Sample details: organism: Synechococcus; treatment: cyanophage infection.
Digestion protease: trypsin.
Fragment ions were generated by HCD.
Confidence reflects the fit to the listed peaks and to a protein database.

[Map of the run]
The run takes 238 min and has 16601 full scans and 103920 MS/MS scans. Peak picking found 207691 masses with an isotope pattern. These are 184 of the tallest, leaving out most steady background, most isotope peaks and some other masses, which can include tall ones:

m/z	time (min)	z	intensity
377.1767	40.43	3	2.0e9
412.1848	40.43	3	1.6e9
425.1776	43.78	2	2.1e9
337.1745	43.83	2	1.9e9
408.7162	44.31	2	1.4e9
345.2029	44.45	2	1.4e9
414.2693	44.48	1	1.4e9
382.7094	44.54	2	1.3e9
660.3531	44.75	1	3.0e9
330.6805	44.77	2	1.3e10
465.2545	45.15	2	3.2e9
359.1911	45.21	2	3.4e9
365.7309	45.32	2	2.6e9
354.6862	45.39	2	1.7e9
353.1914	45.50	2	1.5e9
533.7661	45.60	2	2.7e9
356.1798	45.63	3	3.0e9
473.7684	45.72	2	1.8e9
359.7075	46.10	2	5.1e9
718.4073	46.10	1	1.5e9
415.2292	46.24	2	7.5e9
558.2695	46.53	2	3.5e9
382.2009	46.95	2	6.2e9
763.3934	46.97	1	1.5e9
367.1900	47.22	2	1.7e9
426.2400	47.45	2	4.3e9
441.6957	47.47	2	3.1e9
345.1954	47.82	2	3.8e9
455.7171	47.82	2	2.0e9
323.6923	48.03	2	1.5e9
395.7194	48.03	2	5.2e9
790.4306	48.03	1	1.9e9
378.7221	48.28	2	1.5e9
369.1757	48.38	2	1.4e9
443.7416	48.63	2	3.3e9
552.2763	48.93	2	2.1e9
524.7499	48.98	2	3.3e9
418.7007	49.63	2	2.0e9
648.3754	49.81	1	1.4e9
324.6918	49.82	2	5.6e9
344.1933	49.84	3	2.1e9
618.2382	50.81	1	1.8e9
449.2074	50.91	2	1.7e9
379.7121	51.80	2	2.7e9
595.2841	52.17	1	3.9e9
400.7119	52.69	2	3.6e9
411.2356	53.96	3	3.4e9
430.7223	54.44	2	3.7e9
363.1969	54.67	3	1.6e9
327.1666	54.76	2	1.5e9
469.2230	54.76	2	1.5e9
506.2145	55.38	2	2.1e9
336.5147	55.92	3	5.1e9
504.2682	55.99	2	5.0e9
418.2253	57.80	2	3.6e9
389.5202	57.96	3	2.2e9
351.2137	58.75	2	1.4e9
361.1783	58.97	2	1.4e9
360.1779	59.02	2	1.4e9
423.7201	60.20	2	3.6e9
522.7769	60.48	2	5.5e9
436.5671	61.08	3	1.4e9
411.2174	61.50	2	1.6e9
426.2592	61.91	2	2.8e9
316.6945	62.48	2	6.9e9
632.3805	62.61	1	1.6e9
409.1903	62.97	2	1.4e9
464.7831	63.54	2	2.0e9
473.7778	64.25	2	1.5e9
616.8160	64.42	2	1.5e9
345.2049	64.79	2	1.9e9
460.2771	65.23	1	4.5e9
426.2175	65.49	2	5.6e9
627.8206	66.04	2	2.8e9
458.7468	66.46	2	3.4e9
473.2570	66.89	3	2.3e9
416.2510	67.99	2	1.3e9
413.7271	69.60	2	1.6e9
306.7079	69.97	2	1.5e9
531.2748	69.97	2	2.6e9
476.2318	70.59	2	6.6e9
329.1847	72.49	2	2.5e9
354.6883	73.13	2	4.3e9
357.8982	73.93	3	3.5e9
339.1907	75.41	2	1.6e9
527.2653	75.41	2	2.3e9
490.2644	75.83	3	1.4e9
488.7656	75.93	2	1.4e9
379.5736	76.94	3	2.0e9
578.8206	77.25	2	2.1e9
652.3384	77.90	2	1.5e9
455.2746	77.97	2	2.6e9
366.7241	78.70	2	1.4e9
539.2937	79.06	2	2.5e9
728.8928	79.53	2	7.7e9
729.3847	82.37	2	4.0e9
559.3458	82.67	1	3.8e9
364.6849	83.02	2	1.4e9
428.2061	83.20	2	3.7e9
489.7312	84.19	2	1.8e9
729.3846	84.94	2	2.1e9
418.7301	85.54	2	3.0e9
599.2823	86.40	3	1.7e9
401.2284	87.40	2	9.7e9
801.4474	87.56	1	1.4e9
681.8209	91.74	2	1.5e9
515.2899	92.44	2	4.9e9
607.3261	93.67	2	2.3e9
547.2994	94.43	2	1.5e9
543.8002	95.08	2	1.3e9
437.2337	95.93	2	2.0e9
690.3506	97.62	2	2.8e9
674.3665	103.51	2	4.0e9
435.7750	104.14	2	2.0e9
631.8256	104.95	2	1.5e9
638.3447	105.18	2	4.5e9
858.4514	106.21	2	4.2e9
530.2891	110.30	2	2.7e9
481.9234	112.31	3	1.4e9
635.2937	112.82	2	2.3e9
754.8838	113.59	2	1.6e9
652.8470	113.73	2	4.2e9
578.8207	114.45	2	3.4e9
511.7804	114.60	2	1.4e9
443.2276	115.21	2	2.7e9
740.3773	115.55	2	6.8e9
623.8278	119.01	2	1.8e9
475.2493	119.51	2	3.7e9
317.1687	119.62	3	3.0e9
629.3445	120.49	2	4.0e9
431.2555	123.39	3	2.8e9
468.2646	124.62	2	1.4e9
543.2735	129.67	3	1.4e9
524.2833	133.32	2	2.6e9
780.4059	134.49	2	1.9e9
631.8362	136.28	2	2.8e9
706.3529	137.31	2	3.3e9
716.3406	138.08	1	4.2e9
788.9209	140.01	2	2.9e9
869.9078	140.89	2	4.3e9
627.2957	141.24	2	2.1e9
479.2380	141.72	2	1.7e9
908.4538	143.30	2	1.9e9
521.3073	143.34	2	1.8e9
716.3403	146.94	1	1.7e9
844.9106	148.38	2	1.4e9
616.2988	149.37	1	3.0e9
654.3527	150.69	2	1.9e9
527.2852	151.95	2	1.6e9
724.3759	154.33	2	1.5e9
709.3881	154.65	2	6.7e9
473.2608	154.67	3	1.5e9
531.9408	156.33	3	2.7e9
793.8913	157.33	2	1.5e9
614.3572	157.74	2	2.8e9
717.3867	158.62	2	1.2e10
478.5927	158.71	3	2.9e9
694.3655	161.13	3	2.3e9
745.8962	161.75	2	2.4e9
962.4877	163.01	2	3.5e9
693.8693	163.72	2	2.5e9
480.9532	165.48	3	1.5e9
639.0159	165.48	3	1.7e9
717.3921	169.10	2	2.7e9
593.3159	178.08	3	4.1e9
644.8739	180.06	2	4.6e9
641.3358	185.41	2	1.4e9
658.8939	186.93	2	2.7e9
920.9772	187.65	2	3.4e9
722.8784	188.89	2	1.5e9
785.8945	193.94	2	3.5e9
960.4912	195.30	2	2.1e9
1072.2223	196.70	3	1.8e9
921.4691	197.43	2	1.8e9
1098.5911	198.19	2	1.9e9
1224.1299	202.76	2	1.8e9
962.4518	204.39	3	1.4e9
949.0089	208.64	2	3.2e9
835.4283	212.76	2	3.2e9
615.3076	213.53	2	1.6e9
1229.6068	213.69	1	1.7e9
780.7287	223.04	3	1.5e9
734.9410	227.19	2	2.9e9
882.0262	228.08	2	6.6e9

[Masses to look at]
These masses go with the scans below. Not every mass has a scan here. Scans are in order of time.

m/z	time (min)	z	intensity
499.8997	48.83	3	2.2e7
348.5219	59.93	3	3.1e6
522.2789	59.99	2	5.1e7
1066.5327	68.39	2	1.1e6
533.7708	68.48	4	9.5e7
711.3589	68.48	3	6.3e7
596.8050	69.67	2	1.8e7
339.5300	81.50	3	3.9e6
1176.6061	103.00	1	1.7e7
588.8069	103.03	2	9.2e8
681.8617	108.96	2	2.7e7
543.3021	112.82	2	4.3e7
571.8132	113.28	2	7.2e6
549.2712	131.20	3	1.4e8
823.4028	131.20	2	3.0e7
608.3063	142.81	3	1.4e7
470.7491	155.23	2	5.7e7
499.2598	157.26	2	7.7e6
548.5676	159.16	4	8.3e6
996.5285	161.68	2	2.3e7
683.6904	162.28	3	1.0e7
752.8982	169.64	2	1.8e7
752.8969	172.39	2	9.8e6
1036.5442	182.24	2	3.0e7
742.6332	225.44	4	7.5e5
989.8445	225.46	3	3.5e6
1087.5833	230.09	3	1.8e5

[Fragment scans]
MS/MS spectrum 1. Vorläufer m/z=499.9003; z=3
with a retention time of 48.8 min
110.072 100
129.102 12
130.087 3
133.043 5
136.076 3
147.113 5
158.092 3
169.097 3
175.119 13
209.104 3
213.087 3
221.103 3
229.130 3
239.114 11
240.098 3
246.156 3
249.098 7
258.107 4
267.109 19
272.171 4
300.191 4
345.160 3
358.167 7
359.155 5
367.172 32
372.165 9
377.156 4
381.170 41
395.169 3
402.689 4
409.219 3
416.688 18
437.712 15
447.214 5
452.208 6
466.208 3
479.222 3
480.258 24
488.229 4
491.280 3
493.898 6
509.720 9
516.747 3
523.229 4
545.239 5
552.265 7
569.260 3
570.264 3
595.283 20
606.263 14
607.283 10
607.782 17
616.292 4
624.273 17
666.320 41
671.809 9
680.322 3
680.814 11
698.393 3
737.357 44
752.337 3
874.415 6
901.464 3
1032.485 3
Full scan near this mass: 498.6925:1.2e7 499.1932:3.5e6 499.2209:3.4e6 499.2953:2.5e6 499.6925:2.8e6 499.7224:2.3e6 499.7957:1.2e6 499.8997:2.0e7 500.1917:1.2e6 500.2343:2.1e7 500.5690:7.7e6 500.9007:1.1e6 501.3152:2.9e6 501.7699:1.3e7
Peak labels: 175.119 is y1 +R; 246.156 is y2 +A; 409.219 is y3 +Y; 480.258 is y4 +A; 595.283 is y5 +D; 666.320 is y6 +A; 737.357 is y7 +A; 874.415 is y8 +H; 437.712 is y8^2+; 1032.485 is y10 +GT; 516.747 is y10^2+; 552.265 is y11^2+ +A; 616.292 is y12^2+ +Q; 680.814 is y13^2+ +E; 267.109 is b2 +HE; 395.169 is b3 +Q; 466.208 is b4 +A; 523.229 is b5 +G; 624.273 is b6 +T; 381.170 is b7^2+ +H; 416.688 is b8^2+ +A; 452.208 is b9^2+ +A; 509.720 is b10^2+ +D; 545.239 is b11^2+ +A; 158.092 is y1-NH3; 229.130 is y2-NH3; 607.283 is y12-H2O^2+; 607.782 is y12-NH3^2+; 671.809 is y13-H2O^2+; 249.098 is b2-H2O; 377.156 is b3-H2O; 606.263 is b6-H2O; 372.165 is b7-H2O^2+; 239.114 is a2; 367.172 is a3; 493.898 is precursor-H2O^3+; 209.104 is HA internal; 240.098 is EQ-H2O internal; 258.107 is EQ internal; 110.072 is imm. H; 136.076 is imm. Y
Interpretation: HEQAGTHAADAYAR
ID confidence: high, 99%

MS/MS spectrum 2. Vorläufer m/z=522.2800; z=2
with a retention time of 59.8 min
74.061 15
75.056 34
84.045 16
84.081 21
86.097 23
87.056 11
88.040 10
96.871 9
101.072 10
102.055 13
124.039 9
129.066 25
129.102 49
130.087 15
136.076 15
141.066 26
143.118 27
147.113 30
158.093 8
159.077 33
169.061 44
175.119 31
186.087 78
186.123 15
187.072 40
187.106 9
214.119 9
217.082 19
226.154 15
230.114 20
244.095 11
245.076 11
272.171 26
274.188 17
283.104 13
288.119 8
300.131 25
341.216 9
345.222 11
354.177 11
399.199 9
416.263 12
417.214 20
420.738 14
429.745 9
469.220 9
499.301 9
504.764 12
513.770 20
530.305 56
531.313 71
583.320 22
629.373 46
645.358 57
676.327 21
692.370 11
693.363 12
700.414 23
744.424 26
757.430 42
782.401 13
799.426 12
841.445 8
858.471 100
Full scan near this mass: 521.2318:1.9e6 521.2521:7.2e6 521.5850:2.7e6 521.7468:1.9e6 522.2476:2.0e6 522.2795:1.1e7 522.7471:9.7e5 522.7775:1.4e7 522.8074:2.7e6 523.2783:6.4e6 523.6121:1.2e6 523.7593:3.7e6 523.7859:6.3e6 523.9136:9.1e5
Peak labels: 147.113 is y1 +K; 531.313 is y5; 645.358 is y6 +N; 744.424 is y7 +V; 858.471 is y8 +N; 186.087 is b2 +GQ; 300.131 is b3 +N; 399.199 is b4 +V; 129.102 is y1-H2O; 130.087 is y1-NH3; 841.445 is y8-NH3; 420.738 is y8-H2O^2+; 169.061 is b2-NH3; 283.104 is b3-NH3; 158.093 is a2; 513.770 is precursor-NH3^2+; 84.045 is imm. Q-NH3; 84.081 is imm. K-NH3; 86.097 is imm. L/I; 87.056 is imm. N; 101.072 is imm. Q
Interpretation: GQNVNPSSIK
ID confidence: high, 99%

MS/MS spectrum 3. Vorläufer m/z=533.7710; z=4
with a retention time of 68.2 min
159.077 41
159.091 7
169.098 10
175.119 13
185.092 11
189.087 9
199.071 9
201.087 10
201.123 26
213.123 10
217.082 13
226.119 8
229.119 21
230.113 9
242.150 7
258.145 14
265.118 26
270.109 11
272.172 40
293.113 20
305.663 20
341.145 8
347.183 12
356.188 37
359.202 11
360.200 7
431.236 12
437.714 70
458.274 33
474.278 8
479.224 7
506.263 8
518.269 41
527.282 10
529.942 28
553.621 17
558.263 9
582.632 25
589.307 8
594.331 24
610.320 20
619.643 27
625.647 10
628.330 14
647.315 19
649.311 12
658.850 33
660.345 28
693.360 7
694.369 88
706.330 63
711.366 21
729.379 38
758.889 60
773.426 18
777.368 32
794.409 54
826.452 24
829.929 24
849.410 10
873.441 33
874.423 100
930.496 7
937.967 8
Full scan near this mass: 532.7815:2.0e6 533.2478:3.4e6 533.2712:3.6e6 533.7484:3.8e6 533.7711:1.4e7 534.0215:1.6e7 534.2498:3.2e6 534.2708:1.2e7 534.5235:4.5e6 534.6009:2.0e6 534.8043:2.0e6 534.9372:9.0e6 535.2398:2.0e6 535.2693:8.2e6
Peak labels: 175.119 is y1 +R; 359.202 is y3 +PS; 930.496 is y9; 594.331 is y11^2+ +TR; 658.850 is y12^2+ +E; 694.369 is y13^2+ +A; 758.889 is y14^2+ +E; 506.263 is y14^3+; 794.409 is y15^2+ +A; 529.942 is y15^3+; 829.929 is y16^2+ +A; 553.621 is y16^3+; 873.441 is y17^2+ +S; 582.632 is y17^3+; 937.967 is y18^2+ +E; 625.647 is y18^3+; 159.077 is b2 +SA; 258.145 is b3 +V; 230.113 is SAA internal
Interpretation: SAVESAAEAETRPSTSAKPSR
ID confidence: high, 99%

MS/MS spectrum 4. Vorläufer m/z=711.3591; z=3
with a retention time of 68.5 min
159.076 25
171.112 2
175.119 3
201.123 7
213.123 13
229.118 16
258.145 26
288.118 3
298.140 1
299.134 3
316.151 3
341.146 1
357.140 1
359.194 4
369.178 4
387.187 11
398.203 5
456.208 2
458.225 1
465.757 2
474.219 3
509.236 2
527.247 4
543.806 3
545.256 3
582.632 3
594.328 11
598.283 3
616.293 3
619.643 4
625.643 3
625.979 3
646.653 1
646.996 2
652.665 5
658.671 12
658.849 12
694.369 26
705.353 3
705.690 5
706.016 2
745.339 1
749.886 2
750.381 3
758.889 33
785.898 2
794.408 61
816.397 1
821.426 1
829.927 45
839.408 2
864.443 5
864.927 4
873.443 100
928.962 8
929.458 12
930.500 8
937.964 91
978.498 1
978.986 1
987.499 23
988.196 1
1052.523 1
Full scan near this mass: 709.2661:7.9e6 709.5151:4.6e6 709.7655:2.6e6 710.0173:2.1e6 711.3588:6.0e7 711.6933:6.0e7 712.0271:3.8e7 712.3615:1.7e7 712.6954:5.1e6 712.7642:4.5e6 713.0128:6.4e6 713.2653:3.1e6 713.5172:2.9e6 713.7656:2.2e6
Same neutral mass as scan 3, in a different charge state and at about the same time. The peaks in common include scan 3's y12^2+, y13^2+, y14^2+, y15^2+, y16^2+, y17^2+, y18^2+ and y18^3+.
Peak labels: 175.119 is y1 +R; 930.500 is y9; 465.757 is y9^2+; 543.806 is y10^2+ +R; 594.328 is y11^2+ +T; 658.849 is y12^2+ +E; 694.369 is y13^2+ +A; 758.889 is y14^2+ +E; 794.408 is y15^2+ +A; 829.927 is y16^2+ +A; 873.443 is y17^2+ +S; 937.964 is y18^2+ +E; 625.643 is y18^3+; 987.499 is y19^2+ +V; 658.671 is y19^3+; 159.076 is b2 +SA; 258.145 is b3 +V; 387.187 is b4 +E; 474.219 is b5 +S; 545.256 is b6 +A; 616.293 is b7 +A; 745.339 is b8 +E; 749.886 is y14-H2O^2+; 750.381 is y14-NH3^2+; 785.898 is y15-NH3^2+; 864.443 is y17-H2O^2+; 864.927 is y17-NH3^2+; 928.962 is y18-H2O^2+; 929.458 is y18-NH3^2+; 978.498 is y19-H2O^2+; 978.986 is y19-NH3^2+; 369.178 is b4-H2O; 456.208 is b5-H2O; 527.247 is b6-H2O; 598.283 is b7-H2O; 359.194 is a4; 705.353 is precursor-H2O^3+; 171.112 is AV internal; 201.123 is VE-CO internal; 229.118 is VE internal; 288.118 is ESA internal; 298.140 is VES-H2O internal; 316.151 is VES internal; 625.979 is y18^3+ isotope; 705.690 is precursor-H2O^3+ isotope
Interpretation: SAVESAAEAETRPSTSAKPSR
ID confidence: high, 99%

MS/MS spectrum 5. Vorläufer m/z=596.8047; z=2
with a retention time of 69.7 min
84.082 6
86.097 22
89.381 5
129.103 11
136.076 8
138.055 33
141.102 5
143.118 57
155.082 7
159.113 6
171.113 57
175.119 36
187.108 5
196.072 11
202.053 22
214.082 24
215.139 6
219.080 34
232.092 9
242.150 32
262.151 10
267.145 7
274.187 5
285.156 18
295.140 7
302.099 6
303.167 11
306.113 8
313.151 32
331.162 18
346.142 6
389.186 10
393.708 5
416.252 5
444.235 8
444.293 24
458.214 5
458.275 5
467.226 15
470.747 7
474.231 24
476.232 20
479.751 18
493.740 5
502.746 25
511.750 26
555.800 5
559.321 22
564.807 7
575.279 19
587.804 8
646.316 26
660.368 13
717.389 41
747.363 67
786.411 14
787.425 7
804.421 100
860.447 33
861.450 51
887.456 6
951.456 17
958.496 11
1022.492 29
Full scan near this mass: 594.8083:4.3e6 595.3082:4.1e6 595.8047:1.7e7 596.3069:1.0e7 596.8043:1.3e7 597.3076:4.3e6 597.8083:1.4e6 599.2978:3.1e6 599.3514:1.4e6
Peak labels: 175.119 is y1 +R; 274.187 is y2 +V; 444.293 is y4 +GL; 559.321 is y5 +D; 660.368 is y6 +T; 717.389 is y7 +G; 804.421 is y8 +S; 951.456 is y9 +M[+15.9949]; 476.232 is y9^2+; 1022.492 is y10 +A; 511.750 is y10^2+; 171.113 is b2 +AV; 242.150 is b3 +A; 389.186 is b4 +M[+15.9949]; 786.411 is y8-H2O; 393.708 is y8-H2O^2+; 887.456 is y9-CH4SO; 444.235 is y9-CH4SO^2+; 467.226 is y9-H2O^2+; 958.496 is y10-CH4SO; 479.751 is y10-CH4SO^2+; 502.746 is y10-H2O^2+; 143.118 is a2; 564.807 is precursor-CH4SO^2+; 587.804 is precursor-H2O^2+; 219.080 is AM[+15.9949] internal; 306.113 is AM[+15.9949]S internal; 86.097 is imm. L/I
Interpretation: AVAM[+15.9949]SGTDGLVR
ID confidence: high, 99%
Looks chimeric with: GSSVITATPSDR, 2+, precursor 595.80. Ions: 232.092 is b3; 331.162 is b4; 474.231 is y4; 575.279 is y5; 646.316 is y6; 747.363 is y7; 860.447 is y8

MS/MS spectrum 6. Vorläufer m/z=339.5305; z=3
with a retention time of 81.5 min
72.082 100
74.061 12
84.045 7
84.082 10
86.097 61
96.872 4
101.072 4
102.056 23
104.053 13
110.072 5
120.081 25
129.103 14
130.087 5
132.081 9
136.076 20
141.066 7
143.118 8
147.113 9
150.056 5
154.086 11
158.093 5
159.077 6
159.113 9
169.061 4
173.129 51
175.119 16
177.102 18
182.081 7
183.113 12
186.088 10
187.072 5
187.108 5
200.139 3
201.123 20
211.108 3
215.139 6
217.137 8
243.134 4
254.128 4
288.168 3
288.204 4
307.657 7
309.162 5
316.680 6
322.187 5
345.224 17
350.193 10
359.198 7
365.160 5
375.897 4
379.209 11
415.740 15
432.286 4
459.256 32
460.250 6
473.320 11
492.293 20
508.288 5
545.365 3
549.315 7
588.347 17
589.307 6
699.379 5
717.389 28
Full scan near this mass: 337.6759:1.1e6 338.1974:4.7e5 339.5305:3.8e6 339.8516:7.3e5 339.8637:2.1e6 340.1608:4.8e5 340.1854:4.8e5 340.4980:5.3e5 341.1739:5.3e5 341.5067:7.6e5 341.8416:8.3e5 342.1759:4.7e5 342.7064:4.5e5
Peak labels: 147.113 is y1 +K; 74.061 is y1^2+; 473.320 is y4 +GLR; 588.347 is y5 +N[+0.9840]; 717.389 is y6 +E; 359.198 is y6^2+; 415.740 is y7^2+ +L; 459.256 is y8^2+ +S; 187.108 is b2 +VS; 129.103 is y1-H2O; 130.087 is y1-NH3; 200.139 is y3-NH3^2+; 699.379 is y6-H2O; 350.193 is y6-H2O^2+; 159.113 is a2; 173.129 is SL-CO internal; 183.113 is SL-H2O internal; 201.123 is SL internal; 215.139 is LE-CO internal; 243.134 is LE internal; 72.082 is imm. V; 84.045 is imm. E-H2O; 84.082 is imm. K-NH3; 86.097 is imm. L/I; 102.056 is imm. E
Interpretation: VSLEN[+0.9840]GLRK
ID confidence: high, 99%

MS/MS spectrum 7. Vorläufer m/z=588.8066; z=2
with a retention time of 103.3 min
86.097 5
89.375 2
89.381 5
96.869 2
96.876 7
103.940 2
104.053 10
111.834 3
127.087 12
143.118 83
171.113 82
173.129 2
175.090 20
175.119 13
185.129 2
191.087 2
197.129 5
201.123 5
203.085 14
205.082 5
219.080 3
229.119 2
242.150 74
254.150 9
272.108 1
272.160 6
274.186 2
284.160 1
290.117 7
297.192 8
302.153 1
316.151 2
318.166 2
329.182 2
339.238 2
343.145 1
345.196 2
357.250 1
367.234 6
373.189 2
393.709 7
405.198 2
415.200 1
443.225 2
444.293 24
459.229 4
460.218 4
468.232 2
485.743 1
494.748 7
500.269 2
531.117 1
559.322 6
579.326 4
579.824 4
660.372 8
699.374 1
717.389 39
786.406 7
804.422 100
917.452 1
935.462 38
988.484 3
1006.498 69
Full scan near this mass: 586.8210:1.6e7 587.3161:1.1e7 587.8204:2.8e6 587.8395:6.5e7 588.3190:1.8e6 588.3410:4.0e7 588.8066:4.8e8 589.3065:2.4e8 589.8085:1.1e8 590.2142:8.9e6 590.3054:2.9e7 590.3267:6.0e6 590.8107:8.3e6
Compared with scan 5, the neutral mass is about 16.00 Da lighter. The peaks in common include scan 5's b3, y1, y2, y4, y5, y6, y7 and y8. Moved by the same mass, divided by the ion's charge: scan 5's b4 to 373.189, y9 to 935.462, y9^2+ to 468.232, y10 to 1006.498.
Peak labels: 175.119 is y1 +R; 274.186 is y2 +V; 444.293 is y4 +GL; 559.322 is y5 +D; 660.372 is y6 +T; 717.389 is y7 +G; 804.422 is y8 +S; 935.462 is y9 +M; 468.232 is y9^2+; 1006.498 is y10 +A; 171.113 is b2 +AV; 242.150 is b3 +A; 373.189 is b4 +M; 460.218 is b5 +S; 699.374 is y7-H2O; 786.406 is y8-H2O; 393.709 is y8-H2O^2+; 917.452 is y9-H2O; 459.229 is y9-H2O^2+; 988.484 is y10-H2O; 494.748 is y10-H2O^2+; 143.118 is a2; 345.196 is a4; 175.090 is AM-CO internal; 191.087 is MS-CO internal; 203.085 is AM internal; 219.080 is MS internal; 272.108 is AMS-H2O internal; 290.117 is AMS internal; 302.153 is VAM internal; 86.097 is imm. L/I; 104.053 is imm. M
Interpretation: AVAMSGTDGLVR
ID confidence: high, 99%

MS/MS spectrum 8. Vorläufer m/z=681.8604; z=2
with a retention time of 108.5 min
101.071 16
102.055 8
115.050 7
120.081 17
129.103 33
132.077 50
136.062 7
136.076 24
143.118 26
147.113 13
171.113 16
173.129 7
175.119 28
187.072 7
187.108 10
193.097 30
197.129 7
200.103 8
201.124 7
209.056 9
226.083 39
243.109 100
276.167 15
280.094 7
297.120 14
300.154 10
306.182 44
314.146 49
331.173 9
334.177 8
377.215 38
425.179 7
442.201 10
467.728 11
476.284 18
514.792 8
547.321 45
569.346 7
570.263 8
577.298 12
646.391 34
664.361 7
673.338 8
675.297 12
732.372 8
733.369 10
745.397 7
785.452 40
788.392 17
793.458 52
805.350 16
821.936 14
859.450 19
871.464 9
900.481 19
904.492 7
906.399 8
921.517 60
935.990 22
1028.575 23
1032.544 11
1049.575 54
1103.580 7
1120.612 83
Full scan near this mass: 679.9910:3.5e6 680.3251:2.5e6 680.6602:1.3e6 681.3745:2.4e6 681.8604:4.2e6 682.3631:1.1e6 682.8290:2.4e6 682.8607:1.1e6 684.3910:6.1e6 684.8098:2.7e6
Peak labels: 175.119 is y1 +R; 276.167 is y2 +T; 377.215 is y3 +T; 476.284 is y4 +V; 547.321 is y5 +A; 646.391 is y6 +V; 793.458 is y7 +F; 921.517 is y8 +Q; 1049.575 is y9 +Q; 1120.612 is y10 +A; 243.109 is b2 +NQ; 314.146 is b3 +A; 442.201 is b4 +Q; 570.263 is b5 +Q; 904.492 is y8-NH3; 1032.544 is y9-NH3; 1103.580 is y10-NH3; 226.083 is b2-NH3; 297.120 is b3-NH3; 425.179 is b4-NH3; 143.118 is VA-CO internal; 171.113 is VA internal; 173.129 is VT-CO internal; 200.103 is QA internal; 201.124 is VT internal; 101.071 is imm. Q; 120.081 is imm. F
Interpretation: NQAQQFVAVTTR
ID confidence: high, 99%

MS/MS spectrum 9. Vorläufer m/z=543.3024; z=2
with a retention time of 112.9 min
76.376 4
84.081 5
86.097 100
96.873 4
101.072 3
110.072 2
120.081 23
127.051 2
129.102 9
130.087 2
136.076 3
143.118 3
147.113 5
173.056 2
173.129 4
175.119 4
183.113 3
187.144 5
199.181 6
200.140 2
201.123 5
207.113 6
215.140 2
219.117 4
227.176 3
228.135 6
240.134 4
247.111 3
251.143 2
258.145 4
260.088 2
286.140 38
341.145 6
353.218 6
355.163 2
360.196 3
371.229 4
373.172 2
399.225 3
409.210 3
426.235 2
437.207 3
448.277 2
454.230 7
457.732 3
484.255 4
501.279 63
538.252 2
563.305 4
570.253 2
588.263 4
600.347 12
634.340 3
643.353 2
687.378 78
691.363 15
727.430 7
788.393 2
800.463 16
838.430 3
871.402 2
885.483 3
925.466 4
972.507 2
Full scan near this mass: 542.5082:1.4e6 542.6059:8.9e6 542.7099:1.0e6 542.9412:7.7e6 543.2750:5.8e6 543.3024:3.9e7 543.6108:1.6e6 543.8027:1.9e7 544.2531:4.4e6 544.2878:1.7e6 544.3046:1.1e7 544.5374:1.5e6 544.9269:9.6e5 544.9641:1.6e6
Peak labels: 175.119 is y1 +R; 501.279 is y5; 251.143 is y5^2+; 600.347 is y6 +V; 687.378 is y7 +S; 800.463 is y8 +I; 173.056 is b2 +GD; 286.140 is b3 +L; 399.225 is b4 +I; 484.255 is y5-NH3; 258.145 is a3; 371.229 is a4; 173.129 is IS-CO internal; 183.113 is IS-H2O internal; 199.181 is LI-CO internal; 201.123 is IS internal; 227.176 is LI internal; 86.097 is imm. L/I
Interpretation: GDLISVPAGTR
ID confidence: high, 99%

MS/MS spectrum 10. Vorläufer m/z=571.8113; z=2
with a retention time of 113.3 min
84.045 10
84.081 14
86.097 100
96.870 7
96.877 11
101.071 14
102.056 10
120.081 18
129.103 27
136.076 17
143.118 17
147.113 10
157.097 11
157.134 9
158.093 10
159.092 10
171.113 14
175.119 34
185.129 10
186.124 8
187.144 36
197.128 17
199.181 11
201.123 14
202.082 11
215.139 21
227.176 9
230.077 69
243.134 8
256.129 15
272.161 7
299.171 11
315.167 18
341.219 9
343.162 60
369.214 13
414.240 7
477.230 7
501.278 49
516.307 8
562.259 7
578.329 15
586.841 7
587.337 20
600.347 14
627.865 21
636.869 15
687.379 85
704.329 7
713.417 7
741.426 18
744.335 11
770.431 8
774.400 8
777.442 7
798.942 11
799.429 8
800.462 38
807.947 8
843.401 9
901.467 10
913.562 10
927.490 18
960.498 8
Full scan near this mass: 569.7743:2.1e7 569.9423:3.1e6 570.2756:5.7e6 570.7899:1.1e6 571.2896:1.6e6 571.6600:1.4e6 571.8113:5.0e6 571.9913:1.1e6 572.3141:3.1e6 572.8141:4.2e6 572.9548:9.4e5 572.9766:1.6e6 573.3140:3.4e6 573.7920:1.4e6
Compared with scan 9, the neutral mass is about 57.02 Da heavier. The peaks in common include scan 9's y1, y5, y6, y7 and y8. Shifted by that mass: that scan's b2 to 230.077, b3 to 343.162.
Peak labels: 175.119 is y1 +R; 501.278 is y5; 600.347 is y6 +V; 687.379 is y7 +S; 800.462 is y8 +I; 230.077 is b2 +[+57.0215]-GD; 343.162 is b3 +L; 158.093 is y1-NH3; 202.082 is a2; 315.167 is a3; 197.128 is VP internal; 199.181 is LI-CO internal; 201.123 is IS internal; 227.176 is LI internal; 86.097 is imm. L/I
Interpretation: [+57.0215]-GDLISVPAGTR
ID confidence: medium, 65%
Competing matches: GD[+57.0215]LISVPAGTR - very low, 5%; something else - very low, 30%

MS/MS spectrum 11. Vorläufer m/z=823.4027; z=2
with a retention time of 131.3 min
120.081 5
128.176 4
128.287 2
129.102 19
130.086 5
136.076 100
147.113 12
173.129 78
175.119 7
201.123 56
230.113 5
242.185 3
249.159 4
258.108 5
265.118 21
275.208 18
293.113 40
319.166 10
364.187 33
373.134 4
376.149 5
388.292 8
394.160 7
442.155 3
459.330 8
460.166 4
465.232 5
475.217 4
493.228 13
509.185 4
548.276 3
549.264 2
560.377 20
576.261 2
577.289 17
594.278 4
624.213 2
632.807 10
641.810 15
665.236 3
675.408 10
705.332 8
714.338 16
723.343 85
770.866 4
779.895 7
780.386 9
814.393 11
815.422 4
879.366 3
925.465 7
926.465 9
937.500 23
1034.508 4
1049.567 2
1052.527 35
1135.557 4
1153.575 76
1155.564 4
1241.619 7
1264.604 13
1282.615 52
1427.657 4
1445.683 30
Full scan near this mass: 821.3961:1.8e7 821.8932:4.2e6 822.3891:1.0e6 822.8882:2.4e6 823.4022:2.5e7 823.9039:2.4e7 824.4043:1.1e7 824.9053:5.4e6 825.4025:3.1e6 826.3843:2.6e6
Peak labels: 147.113 is y1 +K; 275.208 is y2 +K; 388.292 is y3 +L; 459.330 is y4 +A; 560.377 is y5 +T; 675.408 is y6 +D; 937.500 is y8 +DF; 1052.527 is y9 +D; 1153.575 is y10 +T; 577.289 is y10^2+; 1282.615 is y11 +E; 641.810 is y11^2+; 1445.683 is y12 +Y; 723.343 is y12^2+; 201.123 is b2 +SL; 364.187 is b3 +Y; 493.228 is b4 +E; 594.278 is b5 +T; 129.102 is y1-H2O; 130.086 is y1-NH3; 1034.508 is y9-H2O; 1135.557 is y10-H2O; 1264.604 is y11-H2O; 632.807 is y11-H2O^2+; 1427.657 is y12-H2O; 714.338 is y12-H2O^2+; 475.217 is b4-H2O; 576.261 is b5-H2O; 173.129 is a2; 465.232 is a4; 814.393 is precursor-H2O^2+; 242.185 is LK internal; 265.118 is YE-CO internal; 293.113 is YE internal; 376.149 is YET-H2O internal; 394.160 is YET internal; 509.185 is YETD internal; 120.081 is imm. F; 136.076 is imm. Y
Interpretation: SLYETDDFDTALKK
ID confidence: high, 99%

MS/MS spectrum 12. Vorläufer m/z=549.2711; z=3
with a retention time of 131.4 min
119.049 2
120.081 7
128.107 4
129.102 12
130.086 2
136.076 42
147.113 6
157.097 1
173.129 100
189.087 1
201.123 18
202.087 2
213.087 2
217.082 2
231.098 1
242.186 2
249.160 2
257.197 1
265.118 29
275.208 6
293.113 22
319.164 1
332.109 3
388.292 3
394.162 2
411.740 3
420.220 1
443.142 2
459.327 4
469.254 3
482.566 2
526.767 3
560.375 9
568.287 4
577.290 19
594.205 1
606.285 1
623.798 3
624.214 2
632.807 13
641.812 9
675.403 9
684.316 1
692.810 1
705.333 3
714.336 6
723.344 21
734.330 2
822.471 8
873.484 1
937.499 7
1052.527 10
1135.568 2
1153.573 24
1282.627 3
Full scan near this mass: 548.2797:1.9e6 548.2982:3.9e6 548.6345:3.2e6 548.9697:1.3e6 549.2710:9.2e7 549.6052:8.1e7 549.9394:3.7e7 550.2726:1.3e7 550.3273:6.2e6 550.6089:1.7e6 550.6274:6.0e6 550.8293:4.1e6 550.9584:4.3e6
The same neutral mass as scan 11, in a different charge state and at about the same time. Recurring here: scan 11's y6, y8, y9, y10, y10^2+, y11, y11^2+ and y12^2+.
Peak labels: 147.113 is y1 +K; 275.208 is y2 +K; 388.292 is y3 +L; 459.327 is y4 +A; 560.375 is y5 +T; 675.403 is y6 +D; 822.471 is y7 +F; 411.740 is y7^2+; 937.499 is y8 +D; 469.254 is y8^2+; 1052.527 is y9 +D; 526.767 is y9^2+; 1153.573 is y10 +T; 577.290 is y10^2+; 1282.627 is y11 +E; 641.812 is y11^2+; 723.344 is y12^2+ +Y; 482.566 is y12^3+; 201.123 is b2 +SL; 129.102 is y1-H2O; 130.086 is y1-NH3; 257.197 is y2-H2O; 1135.568 is y10-H2O; 568.287 is y10-H2O^2+; 632.807 is y11-H2O^2+; 714.336 is y12-H2O^2+; 173.129 is a2; 189.087 is TD-CO internal; 213.087 is ET-H2O internal; 217.082 is TD internal; 231.098 is ET internal; 242.186 is LK internal; 265.118 is YE-CO internal; 293.113 is YE internal; 332.109 is TDD internal; 394.162 is YET internal; 120.081 is imm. F; 136.076 is imm. Y
Interpretation: SLYETDDFDTALKK
ID confidence: high, 99%

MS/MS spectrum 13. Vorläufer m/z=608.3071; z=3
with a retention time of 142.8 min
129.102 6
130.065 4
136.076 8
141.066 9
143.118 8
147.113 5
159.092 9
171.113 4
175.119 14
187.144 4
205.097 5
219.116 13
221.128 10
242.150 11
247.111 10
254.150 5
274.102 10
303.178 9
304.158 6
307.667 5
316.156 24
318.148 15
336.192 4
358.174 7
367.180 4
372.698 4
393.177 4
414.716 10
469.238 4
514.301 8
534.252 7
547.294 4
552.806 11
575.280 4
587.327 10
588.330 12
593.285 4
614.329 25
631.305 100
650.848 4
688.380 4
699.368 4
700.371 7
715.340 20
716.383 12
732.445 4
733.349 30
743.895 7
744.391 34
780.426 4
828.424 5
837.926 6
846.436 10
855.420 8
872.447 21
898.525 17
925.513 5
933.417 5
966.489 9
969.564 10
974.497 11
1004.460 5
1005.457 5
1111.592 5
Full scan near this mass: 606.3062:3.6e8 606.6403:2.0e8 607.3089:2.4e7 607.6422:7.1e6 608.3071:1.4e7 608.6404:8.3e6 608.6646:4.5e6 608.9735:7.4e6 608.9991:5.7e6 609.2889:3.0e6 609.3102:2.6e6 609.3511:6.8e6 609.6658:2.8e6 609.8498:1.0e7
Peak labels: 175.119 is y1 +R; 514.301 is y4 +PEL; 650.848 is y11^2+; 743.895 is y13^2+ +SV; 837.926 is y15^2+ +GM; 205.097 is b2 +FG; 744.391 is y13^2+ isotope
Interpretation: FGMSVEVSTVRDPELR isolated at M+1
ID confidence: fairly high, 85%
Competing matches: something else - very low, 15%

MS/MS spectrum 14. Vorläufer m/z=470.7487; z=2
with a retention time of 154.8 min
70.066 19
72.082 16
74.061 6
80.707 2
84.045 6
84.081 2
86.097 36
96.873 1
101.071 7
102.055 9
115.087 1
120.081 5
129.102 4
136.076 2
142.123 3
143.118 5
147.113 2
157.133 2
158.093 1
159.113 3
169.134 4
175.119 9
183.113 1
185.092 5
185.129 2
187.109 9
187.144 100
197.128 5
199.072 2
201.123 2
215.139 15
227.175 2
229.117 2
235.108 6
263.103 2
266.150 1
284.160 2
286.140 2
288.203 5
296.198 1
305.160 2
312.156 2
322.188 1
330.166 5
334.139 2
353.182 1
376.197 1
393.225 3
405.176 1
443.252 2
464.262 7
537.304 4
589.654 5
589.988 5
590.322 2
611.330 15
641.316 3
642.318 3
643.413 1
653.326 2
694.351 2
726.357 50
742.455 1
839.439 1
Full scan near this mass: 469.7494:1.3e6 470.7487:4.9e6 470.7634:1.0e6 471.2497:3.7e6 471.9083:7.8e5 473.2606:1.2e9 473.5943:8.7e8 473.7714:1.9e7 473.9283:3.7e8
Peak labels: 175.119 is y1 +R; 322.188 is y2 +F; 393.225 is y3 +A; 464.262 is y4 +A; 611.330 is y5 +F; 726.357 is y6 +D; 839.439 is y7 +I; 215.139 is b2 +TI; 330.166 is b3 +D; 158.093 is y1-NH3; 305.160 is y2-NH3; 376.197 is y3-NH3; 197.128 is b2-H2O; 312.156 is b3-H2O; 74.061 is a1; 187.144 is a2; 201.123 is ID-CO internal; 229.117 is ID internal; 235.108 is DF-CO internal; 263.103 is DF internal; 334.139 is DFA internal; 405.176 is DFAA internal; 86.097 is imm. L/I; 120.081 is imm. F
Interpretation: TIDFAAFR
ID confidence: high, 99%

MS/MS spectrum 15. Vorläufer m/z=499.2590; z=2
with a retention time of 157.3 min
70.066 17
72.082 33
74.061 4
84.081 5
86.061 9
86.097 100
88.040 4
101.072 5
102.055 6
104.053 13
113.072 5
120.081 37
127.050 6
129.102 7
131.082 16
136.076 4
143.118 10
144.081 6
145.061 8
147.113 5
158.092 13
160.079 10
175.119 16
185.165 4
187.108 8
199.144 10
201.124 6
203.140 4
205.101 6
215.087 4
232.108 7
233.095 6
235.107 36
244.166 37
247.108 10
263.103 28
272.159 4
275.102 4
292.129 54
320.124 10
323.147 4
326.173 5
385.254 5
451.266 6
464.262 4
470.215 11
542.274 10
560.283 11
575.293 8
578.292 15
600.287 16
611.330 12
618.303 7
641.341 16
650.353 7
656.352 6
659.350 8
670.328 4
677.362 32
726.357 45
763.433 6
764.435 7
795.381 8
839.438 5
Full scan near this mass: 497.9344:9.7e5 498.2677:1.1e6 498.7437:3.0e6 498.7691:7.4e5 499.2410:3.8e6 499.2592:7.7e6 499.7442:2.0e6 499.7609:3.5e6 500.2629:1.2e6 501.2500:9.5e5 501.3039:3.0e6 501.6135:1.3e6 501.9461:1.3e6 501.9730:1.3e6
Compared with scan 14, this peptide measures about 57.02 Da heavier. Recurring here: scan 14's y1, y4, y5, y6 and y7. Moved by the same mass: that scan's b2 to 272.159.
Peak labels: 175.119 is y1 +R; 464.262 is y4 +AAF; 611.330 is y5 +F; 726.357 is y6 +D; 839.438 is y7 +I; 272.159 is b2 +[+57.0215]-TI; 158.092 is y1-NH3; 131.082 is a1; 244.166 is a2; 74.061 is imm. T; 86.097 is imm. L/I; 88.040 is imm. D; 120.081 is imm. F
Interpretation: [+57.0215]-TIDFAAFR
ID confidence: medium, 65%
Competing matches: something else - very low, 35%

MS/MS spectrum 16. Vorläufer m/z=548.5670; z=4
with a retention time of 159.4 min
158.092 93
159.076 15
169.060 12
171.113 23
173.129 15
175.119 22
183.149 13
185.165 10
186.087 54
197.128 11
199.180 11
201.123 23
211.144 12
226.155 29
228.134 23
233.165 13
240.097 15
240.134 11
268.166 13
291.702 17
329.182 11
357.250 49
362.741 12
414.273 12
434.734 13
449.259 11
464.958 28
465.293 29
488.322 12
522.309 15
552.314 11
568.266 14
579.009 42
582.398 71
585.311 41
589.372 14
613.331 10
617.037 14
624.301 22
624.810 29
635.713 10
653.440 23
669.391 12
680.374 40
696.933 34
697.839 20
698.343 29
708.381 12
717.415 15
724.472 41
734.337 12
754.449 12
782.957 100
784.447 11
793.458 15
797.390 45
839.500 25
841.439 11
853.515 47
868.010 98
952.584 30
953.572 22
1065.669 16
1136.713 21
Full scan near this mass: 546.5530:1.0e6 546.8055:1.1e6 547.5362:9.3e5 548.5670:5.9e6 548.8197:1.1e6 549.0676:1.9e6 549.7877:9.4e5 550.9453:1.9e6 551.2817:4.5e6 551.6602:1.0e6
Peak labels: 357.250 is y3 +PIK; 582.398 is y5 +PK; 291.702 is y5^2+; 653.440 is y6 +A; 724.472 is y7 +A; 362.741 is y7^2+; 853.515 is y8 +E; 952.584 is y9 +V; 1065.669 is y10 +L; 1136.713 is y11 +A; 696.933 is y13^2+ +AK[+57.0215]; 464.958 is y13^3+; 754.449 is y14^2+ +D; 782.957 is y15^2+ +G; 522.309 is y15^3+; 839.500 is y16^2+ +L; 868.010 is y17^2+ +G; 579.009 is y17^3+; 635.713 is y19^3+ +GL; 669.391 is y20^3+ +T; 186.087 is b2 +NA; 169.060 is b2-NH3; 158.092 is a2; 159.076 is TG internal; 171.113 is GL internal; 183.149 is PI-CO internal; 211.144 is PI internal; 226.155 is PK internal; 228.134 is GLG internal; 240.134 is AAP internal; 329.182 is TGLG internal; 465.293 is y13^3+ isotope
Interpretation: NATGLGLGDAK[+57.0215]ALVEAAPKPIK
ID confidence: medium, 70%
Competing matches: something else - very low, 30%

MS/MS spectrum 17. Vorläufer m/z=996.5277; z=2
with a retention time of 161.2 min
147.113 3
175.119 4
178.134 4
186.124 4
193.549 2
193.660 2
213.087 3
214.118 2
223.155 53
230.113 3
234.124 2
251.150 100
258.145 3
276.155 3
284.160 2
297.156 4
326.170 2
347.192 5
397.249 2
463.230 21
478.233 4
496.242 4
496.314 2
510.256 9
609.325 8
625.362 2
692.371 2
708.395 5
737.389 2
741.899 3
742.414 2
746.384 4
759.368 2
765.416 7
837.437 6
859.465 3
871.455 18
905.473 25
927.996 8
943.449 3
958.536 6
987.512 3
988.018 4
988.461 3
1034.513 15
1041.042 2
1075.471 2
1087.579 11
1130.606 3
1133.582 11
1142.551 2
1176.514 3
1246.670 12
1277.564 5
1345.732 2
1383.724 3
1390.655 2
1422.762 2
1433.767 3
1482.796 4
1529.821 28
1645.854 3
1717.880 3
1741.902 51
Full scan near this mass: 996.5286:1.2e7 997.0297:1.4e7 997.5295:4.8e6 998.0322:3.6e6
Peak labels: 147.113 is y1 +K; 276.155 is y2 +E; 347.192 is y3 +A; 510.256 is y4 +Y; 609.325 is y5 +V; 737.389 is y6 +Q; 905.473 is y8 +PA; 1034.513 is y9 +E; 1133.582 is y10 +V; 1246.670 is y11 +L; 1345.732 is y12 +V; 1529.821 is y14 +PS; 765.416 is y14^2+; 1741.902 is y16 +PD; 871.455 is y16^2+; 927.996 is y17^2+ +L; 251.150 is b2 +HL; 463.230 is b4 +PD; 746.384 is b7 +PSV; 859.465 is b8 +L; 958.536 is b9 +V; 1087.579 is b10 +E; 1383.724 is b13 +PAQ; 692.371 is b13^2+; 1482.796 is b14 +V; 741.899 is b14^2+; 1645.854 is b15 +Y; 258.145 is y2-H2O; 223.155 is a2; 987.512 is precursor-H2O^2+; 988.018 is precursor-NH3^2+; 213.087 is PD internal; 284.160 is PSV internal; 297.156 is PAQ internal; 326.170 is LPD internal; 496.242 is PDPSV internal; 496.314 is PSVLV internal
Interpretation: HLPDPSVLVEPAQVYAEK
ID confidence: high, 99%

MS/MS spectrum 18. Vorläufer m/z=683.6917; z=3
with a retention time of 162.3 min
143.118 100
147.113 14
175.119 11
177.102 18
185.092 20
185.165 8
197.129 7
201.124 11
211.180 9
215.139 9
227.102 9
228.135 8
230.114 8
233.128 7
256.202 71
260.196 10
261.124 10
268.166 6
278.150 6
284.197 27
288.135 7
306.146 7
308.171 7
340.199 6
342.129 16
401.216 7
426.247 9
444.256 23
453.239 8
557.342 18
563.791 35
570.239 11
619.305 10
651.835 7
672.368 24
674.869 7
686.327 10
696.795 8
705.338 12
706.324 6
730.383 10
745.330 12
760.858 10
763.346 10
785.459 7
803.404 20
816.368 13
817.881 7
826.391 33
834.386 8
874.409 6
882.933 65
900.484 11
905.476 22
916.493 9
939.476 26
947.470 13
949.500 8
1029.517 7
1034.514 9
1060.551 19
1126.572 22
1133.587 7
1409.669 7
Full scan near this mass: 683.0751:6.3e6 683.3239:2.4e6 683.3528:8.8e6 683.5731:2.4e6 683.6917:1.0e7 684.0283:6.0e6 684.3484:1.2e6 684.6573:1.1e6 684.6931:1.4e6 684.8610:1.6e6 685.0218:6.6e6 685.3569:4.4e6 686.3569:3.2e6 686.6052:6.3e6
Peak labels: 147.113 is y1 +K; 905.476 is y8; 453.239 is y8^2+; 1034.514 is y9 +E; 1133.587 is y10 +V; 308.171 is b2 +[+57.0215]-HL; 803.404 is b7; 916.493 is b8 +L; 686.327 is b6-H2O; 1126.572 is b10-H2O; 563.791 is b10-H2O^2+
Interpretation: [+57.0215]-HLPDPSVLVEPAQVYAEK
ID confidence: very low, 25%
Competing matches: H[+57.0215]LPDPSVLVEPAQVYAEK - very low, 10%; something else - medium, 65%

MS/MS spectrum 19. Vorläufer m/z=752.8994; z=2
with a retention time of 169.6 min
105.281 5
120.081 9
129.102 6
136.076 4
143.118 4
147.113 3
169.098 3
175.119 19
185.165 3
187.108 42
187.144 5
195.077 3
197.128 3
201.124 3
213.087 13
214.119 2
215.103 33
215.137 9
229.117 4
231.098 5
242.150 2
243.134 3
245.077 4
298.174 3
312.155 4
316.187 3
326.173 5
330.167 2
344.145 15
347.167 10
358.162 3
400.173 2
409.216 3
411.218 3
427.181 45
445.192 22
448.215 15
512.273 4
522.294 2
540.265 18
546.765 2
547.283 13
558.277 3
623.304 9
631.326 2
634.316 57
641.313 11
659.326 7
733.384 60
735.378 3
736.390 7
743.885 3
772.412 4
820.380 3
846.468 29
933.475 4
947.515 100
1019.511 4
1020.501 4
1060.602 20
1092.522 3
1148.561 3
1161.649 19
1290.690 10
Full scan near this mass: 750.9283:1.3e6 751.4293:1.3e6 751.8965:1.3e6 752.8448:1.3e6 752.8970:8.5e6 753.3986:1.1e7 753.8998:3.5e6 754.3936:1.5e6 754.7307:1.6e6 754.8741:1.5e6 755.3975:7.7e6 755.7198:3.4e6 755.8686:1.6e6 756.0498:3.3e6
Peak labels: 175.119 is y1 +R; 347.167 is y3 +GD; 448.215 is y4 +T; 547.283 is y5 +V; 634.316 is y6 +S; 733.384 is y7 +V; 846.468 is y8 +L; 947.515 is y9 +T; 1060.602 is y10 +I; 1161.649 is y11 +T; 1290.690 is y12 +E; 215.103 is b2 +DV; 344.145 is b3 +E; 445.192 is b4 +T; 558.277 is b5 +I; 659.326 is b6 +T; 772.412 is b7 +L; 522.294 is y10-NH3^2+; 427.181 is b4-H2O; 540.265 is b5-H2O; 641.313 is b6-H2O; 187.108 is a2; 631.326 is a6; 743.885 is precursor-H2O^2+; 187.144 is TI-CO internal; 197.128 is TI-H2O internal; 201.124 is VT internal; 213.087 is ET-H2O internal; 215.137 is TI internal; 229.117 is VE internal; 231.098 is ET internal; 298.174 is TIT-H2O internal; 312.155 is VET-H2O internal; 316.187 is TIT internal; 330.167 is VET internal
Interpretation: DVETITLVSVTGDR
ID confidence: high, 99%

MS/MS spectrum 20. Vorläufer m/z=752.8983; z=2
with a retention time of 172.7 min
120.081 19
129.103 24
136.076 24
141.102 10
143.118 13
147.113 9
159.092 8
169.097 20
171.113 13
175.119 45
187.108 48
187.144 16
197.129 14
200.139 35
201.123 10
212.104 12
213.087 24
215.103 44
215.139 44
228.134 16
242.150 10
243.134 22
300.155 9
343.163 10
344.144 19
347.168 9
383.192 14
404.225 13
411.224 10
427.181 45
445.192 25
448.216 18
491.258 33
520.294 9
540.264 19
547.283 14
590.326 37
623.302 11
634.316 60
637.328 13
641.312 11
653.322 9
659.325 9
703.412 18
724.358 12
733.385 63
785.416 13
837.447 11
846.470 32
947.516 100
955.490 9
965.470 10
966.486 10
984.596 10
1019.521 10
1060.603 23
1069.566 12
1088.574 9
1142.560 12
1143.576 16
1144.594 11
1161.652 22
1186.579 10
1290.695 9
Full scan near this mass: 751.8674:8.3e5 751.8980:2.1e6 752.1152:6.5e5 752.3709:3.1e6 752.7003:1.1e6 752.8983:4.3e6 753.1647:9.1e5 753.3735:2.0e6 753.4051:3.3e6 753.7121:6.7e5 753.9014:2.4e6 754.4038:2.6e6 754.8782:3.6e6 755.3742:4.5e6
The same precursor as scan 19, but 3 min later. The peaks in common include that scan's y5, y6, y7, y8, y9, y10, y11 and y12.
Peak labels: 175.119 is y1 +R; 347.168 is y3 +GD; 448.216 is y4 +T; 547.283 is y5 +V; 634.316 is y6 +S; 733.385 is y7 +V; 846.470 is y8 +L; 947.516 is y9 +T; 1060.603 is y10 +I; 1161.652 is y11 +T; 1290.695 is y12 +E; 215.103 is b2 +DV; 344.144 is b3 +E; 445.192 is b4 +T; 659.325 is b6 +IT; 427.181 is b4-H2O; 540.264 is b5-H2O; 641.312 is b6-H2O; 187.108 is a2; 187.144 is TI-CO internal; 197.129 is TI-H2O internal; 201.123 is VT internal; 215.139 is TI internal
Interpretation: DVETITLVSVTGDR
ID confidence: high, 99%

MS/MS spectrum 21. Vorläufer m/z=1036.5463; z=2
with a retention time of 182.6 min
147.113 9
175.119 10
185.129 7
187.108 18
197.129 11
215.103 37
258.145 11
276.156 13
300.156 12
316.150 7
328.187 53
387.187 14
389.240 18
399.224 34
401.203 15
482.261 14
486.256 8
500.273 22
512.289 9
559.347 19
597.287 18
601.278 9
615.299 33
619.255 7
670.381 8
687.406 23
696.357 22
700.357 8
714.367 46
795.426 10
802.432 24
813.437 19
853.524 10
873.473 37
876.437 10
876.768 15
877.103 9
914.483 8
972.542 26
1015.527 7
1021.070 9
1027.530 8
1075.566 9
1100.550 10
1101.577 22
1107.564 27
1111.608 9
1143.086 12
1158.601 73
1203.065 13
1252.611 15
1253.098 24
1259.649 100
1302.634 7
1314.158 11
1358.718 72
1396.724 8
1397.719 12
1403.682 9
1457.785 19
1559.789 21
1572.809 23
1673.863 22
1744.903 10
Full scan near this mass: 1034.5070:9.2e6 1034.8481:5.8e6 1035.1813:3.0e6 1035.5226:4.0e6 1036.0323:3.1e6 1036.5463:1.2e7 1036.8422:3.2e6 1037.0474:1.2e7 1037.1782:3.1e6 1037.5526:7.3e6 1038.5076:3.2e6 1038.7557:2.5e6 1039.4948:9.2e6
Peak labels: 147.113 is y1 +K; 276.156 is y2 +E; 389.240 is y3 +I; 559.347 is y5 +GL; 687.406 is y6 +Q; 802.432 is y7 +D; 873.473 is y8 +A; 972.542 is y9 +V; 1101.577 is y10 +E; 1158.601 is y11 +G; 1259.649 is y12 +T; 1358.718 is y13 +V; 1457.785 is y14 +V; 1572.809 is y15 +D; 1673.863 is y16 +T; 1744.903 is y17 +A; 215.103 is b2 +DV; 328.187 is b3 +L; 399.224 is b4 +A; 500.273 is b5 +T; 615.299 is b6 +D; 714.367 is b7 +V; 813.437 is b8 +V; 914.483 is b9 +T; 1100.550 is b11 +GE; 258.145 is y2-H2O; 670.381 is y6-NH3; 482.261 is b5-H2O; 597.287 is b6-H2O; 696.357 is b7-H2O; 795.426 is b8-H2O; 187.108 is a2; 1027.530 is precursor-H2O^2+; 185.129 is LA internal; 300.156 is EVA internal; 316.150 is TDV internal; 387.187 is ATDV internal; 401.203 is LATD internal
Interpretation: DVLATDVVTGEVADQGLIEK
ID confidence: high, 99%

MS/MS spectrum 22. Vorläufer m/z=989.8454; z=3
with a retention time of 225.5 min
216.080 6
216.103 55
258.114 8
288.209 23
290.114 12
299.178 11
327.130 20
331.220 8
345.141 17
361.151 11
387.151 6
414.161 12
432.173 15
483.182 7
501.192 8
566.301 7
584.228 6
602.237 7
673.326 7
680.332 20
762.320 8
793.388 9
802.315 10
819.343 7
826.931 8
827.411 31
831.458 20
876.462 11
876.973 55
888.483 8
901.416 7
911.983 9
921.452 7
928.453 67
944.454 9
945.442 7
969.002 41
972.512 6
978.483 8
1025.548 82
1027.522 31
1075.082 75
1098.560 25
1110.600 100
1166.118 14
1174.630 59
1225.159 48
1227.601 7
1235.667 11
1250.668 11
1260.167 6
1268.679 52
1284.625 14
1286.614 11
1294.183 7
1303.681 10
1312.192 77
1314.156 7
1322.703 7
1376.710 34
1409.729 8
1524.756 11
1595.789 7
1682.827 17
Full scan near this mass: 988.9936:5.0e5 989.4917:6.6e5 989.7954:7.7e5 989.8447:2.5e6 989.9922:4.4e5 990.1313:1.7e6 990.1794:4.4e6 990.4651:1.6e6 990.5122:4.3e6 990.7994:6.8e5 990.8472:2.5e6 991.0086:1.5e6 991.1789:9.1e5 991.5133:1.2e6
Peak labels: 331.220 is y2 +RR; 826.931 is y15^2+; 876.462 is y16^2+ +V; 911.983 is y17^2+ +A; 969.002 is y18^2+ +N; 1025.548 is y19^2+ +I; 1075.082 is y20^2+ +V; 1110.600 is y21^2+ +A; 1174.630 is y22^2+ +Q; 1225.159 is y23^2+ +T; 1268.679 is y24^2+ +S; 1312.192 is y25^2+ +S; 1376.710 is y26^2+ +E; 345.141 is b3 +NTE; 432.173 is b4 +S; 819.343 is b8; 1166.118 is y22-NH3^2+; 1260.167 is y24-NH3^2+; 1303.681 is y25-NH3^2+; 327.130 is b3-H2O; 414.161 is b4-H2O; 501.192 is b5-H2O; 602.237 is b6-H2O; 802.315 is b8-NH3
Interpretation: NTESSTQAVINAVYVQVLGNAGYAGERR
ID confidence: fairly high, 90%

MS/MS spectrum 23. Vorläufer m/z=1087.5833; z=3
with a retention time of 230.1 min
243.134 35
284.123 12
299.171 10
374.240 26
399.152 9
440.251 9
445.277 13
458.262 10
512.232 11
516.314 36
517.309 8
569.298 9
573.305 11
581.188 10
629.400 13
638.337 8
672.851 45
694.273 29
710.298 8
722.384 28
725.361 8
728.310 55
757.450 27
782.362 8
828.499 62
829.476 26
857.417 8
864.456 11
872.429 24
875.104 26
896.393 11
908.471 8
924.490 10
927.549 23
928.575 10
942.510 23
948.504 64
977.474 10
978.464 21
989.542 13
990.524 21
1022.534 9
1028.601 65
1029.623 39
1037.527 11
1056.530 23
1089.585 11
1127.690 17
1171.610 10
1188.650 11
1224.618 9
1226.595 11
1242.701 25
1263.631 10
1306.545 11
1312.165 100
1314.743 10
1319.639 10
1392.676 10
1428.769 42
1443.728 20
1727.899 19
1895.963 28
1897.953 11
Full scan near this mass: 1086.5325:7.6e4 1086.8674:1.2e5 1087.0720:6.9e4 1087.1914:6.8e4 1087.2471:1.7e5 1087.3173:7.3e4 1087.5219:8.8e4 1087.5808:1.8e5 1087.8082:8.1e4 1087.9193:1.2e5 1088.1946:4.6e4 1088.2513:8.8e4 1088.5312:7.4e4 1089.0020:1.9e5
Peak labels: 374.240 is y4; 445.277 is y5 +A; 516.314 is y6 +A; 629.400 is y7 +I; 757.450 is y8 +Q; 828.499 is y9 +A; 927.549 is y10 +V; 1028.601 is y11 +T; 1127.690 is y12 +V; 1242.701 is y13 +D; 1428.769 is y15 +DA; 243.134 is b2 +IE; 942.510 is b9; 1089.585 is b10 +F; 1188.650 is b11 +V; 1443.728 is y29-NH3^2+; 924.490 is b9-H2O; 1171.610 is b11-NH3; 299.171 is VAQ internal
Interpretation: IEITN[+0.9840]GSLLFVENGQTIDADVTVAQIAAGAVK isolated at M+2
ID confidence: fairly high, 90%

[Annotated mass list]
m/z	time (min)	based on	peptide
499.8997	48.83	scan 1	HEQAGTHAADAYAR
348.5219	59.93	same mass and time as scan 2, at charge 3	GQNVNPSSIK
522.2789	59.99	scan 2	GQNVNPSSIK
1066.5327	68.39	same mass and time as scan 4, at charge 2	SAVESAAEAETRPSTSAKPSR
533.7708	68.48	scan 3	SAVESAAEAETRPSTSAKPSR
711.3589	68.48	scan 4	SAVESAAEAETRPSTSAKPSR
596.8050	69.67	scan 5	AVAM[+15.9949]SGTDGLVR
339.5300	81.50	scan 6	VSLEN[+0.9840]GLRK
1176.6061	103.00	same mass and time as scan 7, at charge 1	AVAMSGTDGLVR
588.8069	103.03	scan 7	AVAMSGTDGLVR
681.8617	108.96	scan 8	NQAQQFVAVTTR
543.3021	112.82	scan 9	GDLISVPAGTR
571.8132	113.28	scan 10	[+57.0215]-GDLISVPAGTR (uncertain)
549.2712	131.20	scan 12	SLYETDDFDTALKK
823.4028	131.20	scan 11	SLYETDDFDTALKK
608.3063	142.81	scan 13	FGMSVEVSTVRDPELR isolated at M+1
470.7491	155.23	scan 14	TIDFAAFR
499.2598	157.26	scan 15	[+57.0215]-TIDFAAFR (uncertain)
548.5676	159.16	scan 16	NATGLGLGDAK[+57.0215]ALVEAAPKPIK (uncertain)
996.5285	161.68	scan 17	HLPDPSVLVEPAQVYAEK
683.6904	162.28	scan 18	[+57.0215]-HLPDPSVLVEPAQVYAEK (only a guess)
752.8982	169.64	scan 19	DVETITLVSVTGDR
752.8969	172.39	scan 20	DVETITLVSVTGDR
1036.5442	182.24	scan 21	DVLATDVVTGEVADQGLIEK
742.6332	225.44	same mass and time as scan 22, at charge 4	NTESSTQAVINAVYVQVLGNAGYAGERR
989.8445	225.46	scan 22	NTESSTQAVINAVYVQVLGNAGYAGERR
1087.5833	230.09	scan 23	IEITN[+0.9840]GSLLFVENGQTIDADVTVAQIAAGAVK isolated at M+2